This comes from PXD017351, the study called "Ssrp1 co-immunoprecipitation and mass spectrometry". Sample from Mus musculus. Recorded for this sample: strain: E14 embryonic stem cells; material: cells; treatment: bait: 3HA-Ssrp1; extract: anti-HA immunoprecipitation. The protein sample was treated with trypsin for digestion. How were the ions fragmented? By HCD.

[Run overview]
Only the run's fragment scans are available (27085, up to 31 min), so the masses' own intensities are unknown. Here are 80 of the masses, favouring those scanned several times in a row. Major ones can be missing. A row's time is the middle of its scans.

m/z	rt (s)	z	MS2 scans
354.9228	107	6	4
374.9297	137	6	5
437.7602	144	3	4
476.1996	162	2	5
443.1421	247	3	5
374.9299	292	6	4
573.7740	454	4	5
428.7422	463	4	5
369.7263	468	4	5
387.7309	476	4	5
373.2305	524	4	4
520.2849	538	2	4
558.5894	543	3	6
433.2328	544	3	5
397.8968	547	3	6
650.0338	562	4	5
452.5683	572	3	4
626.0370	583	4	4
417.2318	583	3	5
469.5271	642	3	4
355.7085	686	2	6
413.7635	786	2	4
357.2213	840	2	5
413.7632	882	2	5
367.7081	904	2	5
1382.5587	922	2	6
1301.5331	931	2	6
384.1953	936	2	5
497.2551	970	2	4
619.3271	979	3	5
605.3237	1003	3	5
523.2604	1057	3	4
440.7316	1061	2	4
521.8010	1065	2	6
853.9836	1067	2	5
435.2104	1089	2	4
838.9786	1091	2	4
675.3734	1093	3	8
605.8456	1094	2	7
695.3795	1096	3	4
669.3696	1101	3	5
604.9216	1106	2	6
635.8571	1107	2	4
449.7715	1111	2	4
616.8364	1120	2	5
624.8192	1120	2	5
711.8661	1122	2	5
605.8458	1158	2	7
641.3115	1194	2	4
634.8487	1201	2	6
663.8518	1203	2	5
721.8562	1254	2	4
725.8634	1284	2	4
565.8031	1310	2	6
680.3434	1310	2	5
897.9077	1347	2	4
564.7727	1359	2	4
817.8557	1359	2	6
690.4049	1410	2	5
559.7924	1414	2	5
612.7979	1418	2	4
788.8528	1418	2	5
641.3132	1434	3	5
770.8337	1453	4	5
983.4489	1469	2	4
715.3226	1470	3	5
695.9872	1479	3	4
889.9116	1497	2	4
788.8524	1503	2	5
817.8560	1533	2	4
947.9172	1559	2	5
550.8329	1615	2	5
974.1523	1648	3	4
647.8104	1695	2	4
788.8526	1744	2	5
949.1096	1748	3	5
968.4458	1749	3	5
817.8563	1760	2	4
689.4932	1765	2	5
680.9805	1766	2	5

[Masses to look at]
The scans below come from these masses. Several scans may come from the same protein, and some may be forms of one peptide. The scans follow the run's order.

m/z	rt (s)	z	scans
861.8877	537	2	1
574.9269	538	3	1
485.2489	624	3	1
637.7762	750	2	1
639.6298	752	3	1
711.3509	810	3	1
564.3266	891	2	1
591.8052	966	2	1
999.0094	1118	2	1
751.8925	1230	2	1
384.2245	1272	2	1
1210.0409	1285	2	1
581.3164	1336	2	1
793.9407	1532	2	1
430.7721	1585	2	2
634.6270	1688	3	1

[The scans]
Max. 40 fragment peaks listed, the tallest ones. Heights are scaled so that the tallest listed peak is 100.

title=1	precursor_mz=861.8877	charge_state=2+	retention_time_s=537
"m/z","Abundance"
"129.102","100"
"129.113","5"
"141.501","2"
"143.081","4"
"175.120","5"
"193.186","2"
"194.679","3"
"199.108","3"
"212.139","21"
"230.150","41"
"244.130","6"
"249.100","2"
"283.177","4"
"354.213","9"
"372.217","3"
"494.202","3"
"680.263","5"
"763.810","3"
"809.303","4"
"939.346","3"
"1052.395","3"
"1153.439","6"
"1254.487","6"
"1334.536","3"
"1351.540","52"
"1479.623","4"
Fragment annotation: immonium R = 129.113, b2 = 143.081, y1 = 175.120, b3 = 244.130, b4-H2O = 354.213, b4 = 372.217, y4 = 494.202, y6 = 680.263, y7 = 809.303, y9 = 1052.395, y10 = 1153.439, y11 = 1254.487, y12-NH3 = 1334.536, y12 = 1351.540, y13 = 1479.623
Peptide matches:
* AATKPTTNEEGESC[+58.0055]AR (high)

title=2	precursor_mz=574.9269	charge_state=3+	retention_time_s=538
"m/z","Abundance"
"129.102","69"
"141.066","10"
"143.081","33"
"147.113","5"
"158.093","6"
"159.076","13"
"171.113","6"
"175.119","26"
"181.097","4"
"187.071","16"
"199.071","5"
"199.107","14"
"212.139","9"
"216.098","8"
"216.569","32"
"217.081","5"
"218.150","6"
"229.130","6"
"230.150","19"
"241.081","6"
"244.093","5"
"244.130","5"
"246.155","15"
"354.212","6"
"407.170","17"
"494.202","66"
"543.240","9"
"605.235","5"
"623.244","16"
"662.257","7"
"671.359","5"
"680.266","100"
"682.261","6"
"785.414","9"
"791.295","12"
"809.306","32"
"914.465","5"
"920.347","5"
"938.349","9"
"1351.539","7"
Same neutral mass as scan 1, at another charge and at about the same time. Shared peaks include that scan's b2, b3, y1, y4, y6, y7 and y12.
Fragment annotation: b2 = 143.081, y1-NH3 = 158.093, int EG-CO = 159.076, int PT-CO = 171.113, y1 = 175.119, int PT-H2O = 181.097, int EG = 187.071, int ES-H2O = 199.071, int PT = 199.107, int TK-H2O = 212.139, int TN = 216.098, int ES = 217.081, y2-NH3 = 229.130, int TK = 230.150, int NE = 244.093, b3 = 244.130, y2 = 246.155, b4-H2O = 354.212, y3 = 407.170, y4 = 494.202, int PTTNE = 543.240, y5-H2O = 605.235, y5 = 623.244, y6-H2O = 662.257, y6 = 680.266, b8 = 785.414, y7-H2O = 791.295, y7 = 809.306, b9 = 914.465, y8-H2O = 920.347, y8 = 938.349, y12 = 1351.539
Peptide matches:
* AATKPTTNEEGESC[+58.0055]AR (high)

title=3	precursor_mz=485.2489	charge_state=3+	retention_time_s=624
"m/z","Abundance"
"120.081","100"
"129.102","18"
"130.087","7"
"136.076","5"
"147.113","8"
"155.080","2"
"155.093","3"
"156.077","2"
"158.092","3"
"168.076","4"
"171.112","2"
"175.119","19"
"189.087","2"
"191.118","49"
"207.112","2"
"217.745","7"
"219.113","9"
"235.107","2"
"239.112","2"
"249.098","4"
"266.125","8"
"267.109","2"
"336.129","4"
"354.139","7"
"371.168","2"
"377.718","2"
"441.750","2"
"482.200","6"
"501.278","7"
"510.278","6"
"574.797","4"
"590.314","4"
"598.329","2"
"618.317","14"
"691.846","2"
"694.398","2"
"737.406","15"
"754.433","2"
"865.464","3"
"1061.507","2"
Fragment annotation: immonium F = 120.081, y1-NH3 = 158.092, y1 = 175.119, a2 = 191.118, int FS-CO = 207.112, b2 = 219.113, int FS = 235.107, int EH-CO = 239.112, int EH-H2O = 249.098, int HQ = 266.125, int EH = 267.109, int SEH-H2O = 336.129, int SEH = 354.139, y6^2 = 377.718, y7^2 = 441.750, int SEHQ = 482.200, y4 = 501.278, y8^2 = 510.278, y9^2 = 574.797, y10^2 = 618.317, y11^2 = 691.846, y6-NH3 = 737.406, y6 = 754.433, y7-NH3 = 865.464
Peptide matches:
* AFSEHQPRPTQR (very high)

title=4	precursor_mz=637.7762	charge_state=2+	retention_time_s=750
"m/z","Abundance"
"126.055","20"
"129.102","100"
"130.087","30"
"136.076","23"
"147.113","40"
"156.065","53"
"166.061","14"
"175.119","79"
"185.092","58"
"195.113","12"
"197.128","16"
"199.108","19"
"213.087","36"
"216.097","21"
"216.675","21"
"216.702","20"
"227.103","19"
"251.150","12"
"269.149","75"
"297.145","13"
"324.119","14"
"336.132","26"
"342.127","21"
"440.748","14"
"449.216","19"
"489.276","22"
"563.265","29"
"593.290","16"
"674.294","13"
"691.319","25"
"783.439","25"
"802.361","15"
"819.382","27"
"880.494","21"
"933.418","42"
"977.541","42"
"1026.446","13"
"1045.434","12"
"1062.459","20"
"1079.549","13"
Fragment annotation: y1 = 175.119, a2 = 185.092, b2 = 213.087, b3-H2O = 324.119, y2 = 336.132, b3 = 342.127, y3 = 449.216, y4 = 563.265, y5-NH3 = 674.294, y5 = 691.319, y6-NH3 = 802.361, y6 = 819.382, y7 = 933.418, y8-NH3 = 1045.434, y8 = 1062.459
Peptide matches:
* DPENQQNLC[+58.0055]R (high)

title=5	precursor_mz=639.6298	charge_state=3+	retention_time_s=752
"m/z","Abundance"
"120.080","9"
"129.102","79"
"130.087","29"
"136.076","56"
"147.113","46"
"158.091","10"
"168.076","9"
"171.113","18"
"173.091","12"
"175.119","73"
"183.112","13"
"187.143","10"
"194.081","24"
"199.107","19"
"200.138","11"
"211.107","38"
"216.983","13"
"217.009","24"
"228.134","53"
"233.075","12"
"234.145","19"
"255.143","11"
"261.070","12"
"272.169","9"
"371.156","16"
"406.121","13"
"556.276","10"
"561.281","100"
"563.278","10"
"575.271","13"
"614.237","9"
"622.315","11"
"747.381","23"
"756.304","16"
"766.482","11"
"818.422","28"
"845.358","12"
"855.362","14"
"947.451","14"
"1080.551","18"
Fragment annotation: y1-NH3 = 158.091, y1 = 175.119, a2 = 200.138, b2-NH3 = 211.107, b2 = 228.134, int PTGD = 371.156, y4 = 561.281, int PTGDEN = 614.237, y6 = 747.381, y7 = 818.422, y8 = 947.451
Peptide matches:
* VQPTGDENEEASVPC[+58.0055]KR (high)

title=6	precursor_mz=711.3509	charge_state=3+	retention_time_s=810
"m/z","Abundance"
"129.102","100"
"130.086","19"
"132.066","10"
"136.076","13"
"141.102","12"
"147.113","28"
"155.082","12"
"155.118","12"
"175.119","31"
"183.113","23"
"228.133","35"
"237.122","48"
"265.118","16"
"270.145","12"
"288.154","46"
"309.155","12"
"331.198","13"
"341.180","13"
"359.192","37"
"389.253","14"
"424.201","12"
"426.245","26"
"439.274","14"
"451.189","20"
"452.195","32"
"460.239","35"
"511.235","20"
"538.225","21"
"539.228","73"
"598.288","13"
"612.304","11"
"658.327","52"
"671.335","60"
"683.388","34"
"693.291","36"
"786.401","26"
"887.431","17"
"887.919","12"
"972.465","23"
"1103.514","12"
Fragment annotation: y1-H2O = 129.102, y1-NH3 = 130.086, y1 = 147.113, b2-H2O = 270.145, b2 = 288.154, int PNP = 309.155, a3 = 331.198, b3-H2O = 341.180, b3 = 359.192, y4 = 460.239, y6 = 671.335, y18^2 = 887.431
Peptide matches:
* TK[Carboxymethyl]APGPGPEGSSSLHPNPTDK (low)

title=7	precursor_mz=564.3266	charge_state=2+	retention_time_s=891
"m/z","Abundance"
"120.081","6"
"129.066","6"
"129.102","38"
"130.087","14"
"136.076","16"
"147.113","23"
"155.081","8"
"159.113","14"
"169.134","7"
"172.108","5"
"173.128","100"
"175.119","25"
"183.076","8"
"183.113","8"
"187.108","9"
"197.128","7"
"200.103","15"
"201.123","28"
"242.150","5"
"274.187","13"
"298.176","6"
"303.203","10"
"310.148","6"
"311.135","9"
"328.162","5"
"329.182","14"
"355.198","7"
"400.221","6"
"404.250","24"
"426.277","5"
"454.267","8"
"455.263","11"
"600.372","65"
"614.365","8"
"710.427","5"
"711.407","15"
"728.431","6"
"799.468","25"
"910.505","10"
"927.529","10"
Fragment annotation: y1-H2O = 129.102, y1-NH3 = 130.087, y1 = 147.113, int PV-CO = 169.134, int QA-CO = 172.108, a2 = 173.128, b2-H2O = 183.113, int PV = 197.128, int QA = 200.103, b2 = 201.123, int LQ = 242.150, int PVT = 298.176, y3 = 303.203, int QAQ = 328.162, b3 = 329.182, int PVTG = 355.198, b4 = 400.221, y4 = 404.250, int PVTGV = 454.267, y9-H2O^2 = 455.263, y6 = 600.372, y7-H2O = 710.427, y7-NH3 = 711.407, y7 = 728.431, y8 = 799.468, y9-NH3 = 910.505, y9 = 927.529
Peptide matches:
* SLQAQPVTGVK (very high)

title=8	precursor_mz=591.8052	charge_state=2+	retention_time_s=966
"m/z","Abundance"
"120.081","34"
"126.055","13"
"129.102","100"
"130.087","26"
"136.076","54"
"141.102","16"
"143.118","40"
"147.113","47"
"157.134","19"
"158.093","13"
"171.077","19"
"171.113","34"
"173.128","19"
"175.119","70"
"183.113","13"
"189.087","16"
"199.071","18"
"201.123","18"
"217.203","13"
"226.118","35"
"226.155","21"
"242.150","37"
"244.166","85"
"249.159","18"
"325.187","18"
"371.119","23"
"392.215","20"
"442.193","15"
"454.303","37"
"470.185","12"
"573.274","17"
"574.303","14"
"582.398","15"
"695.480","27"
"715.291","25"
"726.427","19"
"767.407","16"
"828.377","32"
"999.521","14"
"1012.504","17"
Fragment annotation: a2 = 143.118, y1-NH3 = 158.093, b2 = 171.113, y1 = 175.119, b3 = 242.150, y5 = 715.291, y6 = 828.377, y8 = 1012.504
Peptide matches:
* AVAILC[+58.0055]NHQR (high)

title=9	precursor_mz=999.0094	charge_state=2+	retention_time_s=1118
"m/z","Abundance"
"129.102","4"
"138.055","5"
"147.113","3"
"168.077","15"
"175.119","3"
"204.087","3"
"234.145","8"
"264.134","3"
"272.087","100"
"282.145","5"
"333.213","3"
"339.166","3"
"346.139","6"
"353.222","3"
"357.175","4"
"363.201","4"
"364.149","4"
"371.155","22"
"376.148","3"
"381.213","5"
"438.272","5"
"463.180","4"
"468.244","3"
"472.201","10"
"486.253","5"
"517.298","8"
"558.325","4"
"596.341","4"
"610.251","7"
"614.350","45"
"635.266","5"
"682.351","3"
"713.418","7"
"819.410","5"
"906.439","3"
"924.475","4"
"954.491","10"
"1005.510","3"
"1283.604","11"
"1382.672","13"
Fragment annotation: y1-H2O = 129.102, y1 = 147.113, y2 = 234.145, int PPS-H2O = 264.134, int PPS = 282.145, y3 = 333.213, b4-H2O = 353.222, int VPPS = 381.213, int PPSVS = 468.244, y5 = 517.298, y6-H2O = 596.341, y6 = 614.350, b7 = 682.351, y7 = 713.418, b8 = 819.410, b9 = 906.439, b10 = 1005.510, b12 = 1283.604, b13 = 1382.672
Peptide matches:
* GLLSSSHHSVYDVPPSVSK isolated at M+1 (very high)

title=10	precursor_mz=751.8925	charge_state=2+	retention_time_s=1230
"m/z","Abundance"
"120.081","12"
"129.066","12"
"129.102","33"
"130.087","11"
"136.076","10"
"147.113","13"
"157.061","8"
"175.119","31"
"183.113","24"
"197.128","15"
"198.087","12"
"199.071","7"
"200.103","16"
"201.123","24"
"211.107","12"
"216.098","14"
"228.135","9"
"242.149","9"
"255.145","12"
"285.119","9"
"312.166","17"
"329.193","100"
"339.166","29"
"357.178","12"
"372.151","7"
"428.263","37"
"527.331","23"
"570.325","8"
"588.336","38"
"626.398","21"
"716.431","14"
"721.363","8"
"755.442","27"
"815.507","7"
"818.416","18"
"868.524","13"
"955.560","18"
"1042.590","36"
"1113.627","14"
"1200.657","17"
Fragment annotation: b2-H2O = 157.061, y1 = 175.119, int SL-H2O = 183.113, int VP = 197.128, int SQ-H2O = 198.087, int SL = 201.123, int SQ = 216.098, b3-H2O = 285.119, y3-NH3 = 312.166, y3 = 329.193, b4-H2O = 372.151, y4 = 428.263, y5 = 527.331, y6 = 626.398, y7 = 755.442, y8 = 868.524, y9 = 955.560, y10 = 1042.590, y11 = 1113.627, y12 = 1200.657
Peptide matches:
* SSQSASSLEVVVPGR (very high)

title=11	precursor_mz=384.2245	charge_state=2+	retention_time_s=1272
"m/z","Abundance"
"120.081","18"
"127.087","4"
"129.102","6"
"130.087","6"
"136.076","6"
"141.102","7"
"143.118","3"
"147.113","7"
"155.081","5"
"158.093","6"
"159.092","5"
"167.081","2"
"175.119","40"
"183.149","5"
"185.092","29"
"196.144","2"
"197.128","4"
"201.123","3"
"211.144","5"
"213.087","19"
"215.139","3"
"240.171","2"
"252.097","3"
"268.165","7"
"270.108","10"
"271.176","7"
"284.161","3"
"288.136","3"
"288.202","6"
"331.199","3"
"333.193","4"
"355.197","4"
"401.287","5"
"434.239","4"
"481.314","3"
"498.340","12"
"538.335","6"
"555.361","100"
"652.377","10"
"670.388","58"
Fragment annotation: int GP-CO = 127.087, int GP = 155.081, y1-NH3 = 158.093, y1 = 175.119, int PL-CO = 183.149, a2 = 185.092, int PL = 211.144, b2 = 213.087, b3-H2O = 252.097, int GPL = 268.165, b3 = 270.108, y2-NH3 = 271.176, y2 = 288.202, y3 = 401.287, y4-NH3 = 481.314, y4 = 498.340, y5-NH3 = 538.335, y5 = 555.361, y6-H2O = 652.377, y6 = 670.388
Peptide matches:
* PDGPLLR (very high)

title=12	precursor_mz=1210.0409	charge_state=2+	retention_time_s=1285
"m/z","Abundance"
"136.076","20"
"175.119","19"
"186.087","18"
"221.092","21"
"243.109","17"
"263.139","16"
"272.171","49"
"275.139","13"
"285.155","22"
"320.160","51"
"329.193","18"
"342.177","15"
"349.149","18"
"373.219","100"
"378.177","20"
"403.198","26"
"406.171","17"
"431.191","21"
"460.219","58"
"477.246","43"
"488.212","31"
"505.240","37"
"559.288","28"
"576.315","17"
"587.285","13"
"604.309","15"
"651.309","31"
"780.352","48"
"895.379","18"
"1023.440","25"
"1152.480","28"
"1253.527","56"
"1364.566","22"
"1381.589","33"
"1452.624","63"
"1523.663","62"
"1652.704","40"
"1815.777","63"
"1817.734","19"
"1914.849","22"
Fragment annotation: immonium Y = 136.076, y1 = 175.119, int GQ = 186.087, int GY = 221.092, int GQG = 243.109, int YV = 263.139, y2 = 272.171, b3 = 285.155, int GYV = 320.160, b4 = 342.177, int QGY = 349.149, y3 = 373.219, int GQGY = 406.171, a5 = 477.246, b5-NH3 = 488.212, b5 = 505.240, a6 = 576.315, b6-NH3 = 587.285, b6 = 604.309, y5 = 651.309, y6 = 780.352, y7 = 895.379, y8 = 1023.440, y9 = 1152.480, y10 = 1253.527, y11-NH3 = 1364.566, y11 = 1381.589, y12 = 1452.624, y13 = 1523.663, y14 = 1652.704, y15 = 1815.777, y16 = 1914.849
Peptide matches:
* VGQGYVYEAAQTEQDEYDTPR (very high)

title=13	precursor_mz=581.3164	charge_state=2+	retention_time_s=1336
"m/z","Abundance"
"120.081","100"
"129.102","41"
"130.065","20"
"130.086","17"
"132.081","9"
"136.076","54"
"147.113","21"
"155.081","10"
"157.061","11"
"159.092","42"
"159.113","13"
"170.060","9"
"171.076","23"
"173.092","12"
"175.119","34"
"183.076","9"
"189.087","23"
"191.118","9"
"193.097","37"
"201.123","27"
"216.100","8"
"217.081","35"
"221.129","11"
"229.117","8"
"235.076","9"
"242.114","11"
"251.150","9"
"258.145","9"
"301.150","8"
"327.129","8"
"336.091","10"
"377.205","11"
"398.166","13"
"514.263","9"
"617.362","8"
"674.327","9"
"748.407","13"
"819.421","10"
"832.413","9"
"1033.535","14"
Fragment annotation: y1 = 175.119, b3 = 301.150, y5 = 617.362, y6 = 748.407, y9 = 1033.535
Peptide matches:
* KGDIMTVLER (high)

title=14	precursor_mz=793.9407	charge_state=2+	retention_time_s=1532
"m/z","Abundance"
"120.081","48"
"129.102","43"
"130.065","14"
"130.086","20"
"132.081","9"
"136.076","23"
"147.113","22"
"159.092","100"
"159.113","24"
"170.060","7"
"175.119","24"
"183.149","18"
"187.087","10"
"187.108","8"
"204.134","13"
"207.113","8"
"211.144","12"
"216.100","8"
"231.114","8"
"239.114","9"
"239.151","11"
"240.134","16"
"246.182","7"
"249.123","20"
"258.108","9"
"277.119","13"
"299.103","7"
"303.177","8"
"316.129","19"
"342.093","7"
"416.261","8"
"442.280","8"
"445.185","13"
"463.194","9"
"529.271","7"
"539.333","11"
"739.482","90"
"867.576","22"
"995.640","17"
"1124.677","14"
Fragment annotation: immonium F = 120.081, immonium W = 159.092, y1 = 175.119, int PL-CO = 183.149, int PL = 211.144, a2 = 249.123, int EQ = 258.108, b2 = 277.119, y2 = 303.177, int WE = 316.129, y3 = 416.261, b3-H2O = 445.185, b3 = 463.194, y6 = 739.482, y7 = 867.576, y8 = 995.640, y9 = 1124.677
Peptide matches:
* EFWEQKPLLIQR (very high)

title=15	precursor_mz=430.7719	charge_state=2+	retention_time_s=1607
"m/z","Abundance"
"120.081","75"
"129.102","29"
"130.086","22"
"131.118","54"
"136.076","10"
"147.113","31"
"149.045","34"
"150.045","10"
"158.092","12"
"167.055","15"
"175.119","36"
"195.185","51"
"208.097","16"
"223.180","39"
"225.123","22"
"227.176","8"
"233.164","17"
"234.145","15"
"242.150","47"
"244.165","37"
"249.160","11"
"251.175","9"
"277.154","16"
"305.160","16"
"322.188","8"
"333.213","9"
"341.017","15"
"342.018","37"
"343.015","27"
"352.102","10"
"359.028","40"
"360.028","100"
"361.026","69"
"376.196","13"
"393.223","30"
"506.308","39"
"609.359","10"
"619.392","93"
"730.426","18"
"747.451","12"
Fragment annotation: immonium F = 120.081, y1-NH3 = 158.092, y1 = 175.119, b2-NH3 = 225.123, b2 = 242.150, y2-NH3 = 305.160, y2 = 322.188, y3-NH3 = 376.196, y3 = 393.223, y4 = 506.308, y5 = 619.392, y6-NH3 = 730.426, y6 = 747.451
Peptide matches:
* LQLIAFR (very high)

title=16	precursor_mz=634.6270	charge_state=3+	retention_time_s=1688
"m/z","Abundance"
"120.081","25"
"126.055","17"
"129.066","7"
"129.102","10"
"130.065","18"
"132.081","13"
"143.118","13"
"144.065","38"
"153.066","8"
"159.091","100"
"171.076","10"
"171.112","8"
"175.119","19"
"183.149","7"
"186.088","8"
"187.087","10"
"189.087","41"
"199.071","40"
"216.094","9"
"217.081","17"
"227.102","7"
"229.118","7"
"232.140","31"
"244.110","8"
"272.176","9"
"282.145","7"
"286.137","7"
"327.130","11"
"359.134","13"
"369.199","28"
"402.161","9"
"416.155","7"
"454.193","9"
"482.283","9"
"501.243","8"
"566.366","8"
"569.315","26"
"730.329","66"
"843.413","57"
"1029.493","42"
Fragment annotation: int GL-CO = 143.118, immonium W = 159.091, int GL = 171.112, y1 = 175.119, int QG = 186.088, a2 = 189.087, b2-H2O = 199.071, b2 = 217.081, int LD = 229.118, y2 = 232.140, int GW = 244.110, int GLD = 286.137, b3-H2O = 327.130, int DGW = 359.134, y3 = 369.199, b4 = 402.161, y4 = 482.283, y5 = 569.315, y6 = 730.329, y7 = 843.413, y8 = 1029.493
Peptide matches:
* DTQGLDGWWLC[+58.0055]SLHGR (high)

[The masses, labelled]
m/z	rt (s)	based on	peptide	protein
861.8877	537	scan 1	AATKPTTNEEGESC[+58.0055]AR	Aplf
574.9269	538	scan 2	AATKPTTNEEGESC[+58.0055]AR	Aplf
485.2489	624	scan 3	AFSEHQPRPTQR	Aplf
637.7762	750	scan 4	DPENQQNLC[+58.0055]R	Apobec3
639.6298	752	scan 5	VQPTGDENEEASVPC[+58.0055]KR	Riox2
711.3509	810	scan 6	TK[Carboxymethyl]APGPGPEGSSSLHPNPTDK (only a guess)	Bcar1, if the peptide is right
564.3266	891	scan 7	SLQAQPVTGVK	Adgra3
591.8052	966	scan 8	AVAILC[+58.0055]NHQR	Top1
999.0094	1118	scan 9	GLLSSSHHSVYDVPPSVSK isolated at M+1	Bcar1
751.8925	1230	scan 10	SSQSASSLEVVVPGR	Bcar1
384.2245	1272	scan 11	PDGPLLR	Bcar1
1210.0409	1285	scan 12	VGQGYVYEAAQTEQDEYDTPR	Bcar1
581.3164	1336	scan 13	KGDIMTVLER	Bcar1
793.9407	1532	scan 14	EFWEQKPLLIQR	Riox2
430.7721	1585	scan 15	LQLIAFR	Adgra3
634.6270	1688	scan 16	DTQGLDGWWLC[+58.0055]SLHGR	Bcar1

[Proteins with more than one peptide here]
- Scans 1, 2 and 3: 2 peptides of Aprataxin and PNK-like factor (Aplf, Q9D842). These scans cover residues 171-182 and 310-325 of its 499 residues.
- Scans 5 and 14: 2 peptides of Ribosomal oxygenase 2 (Riox2, Q8CD15). These scans cover residues 5-21 and 57-68 of its 465 residues.
- Scans 7 and 15: 2 peptides of Adhesion G protein-coupled receptor A3 (Adgra3, Q7TT36). These scans cover residues 208-218 and 625-631 of its 1310 residues.
- Scans 9, 10, 11, 12, 13 and 16: 6 peptides of Breast cancer anti-estrogen resistance protein 1 (Bcar1, Q61140). These scans cover residues 26-51, 222-242, 300-318, 321-327 and 441-455 of its 874 residues. Scan 6 may belong here too.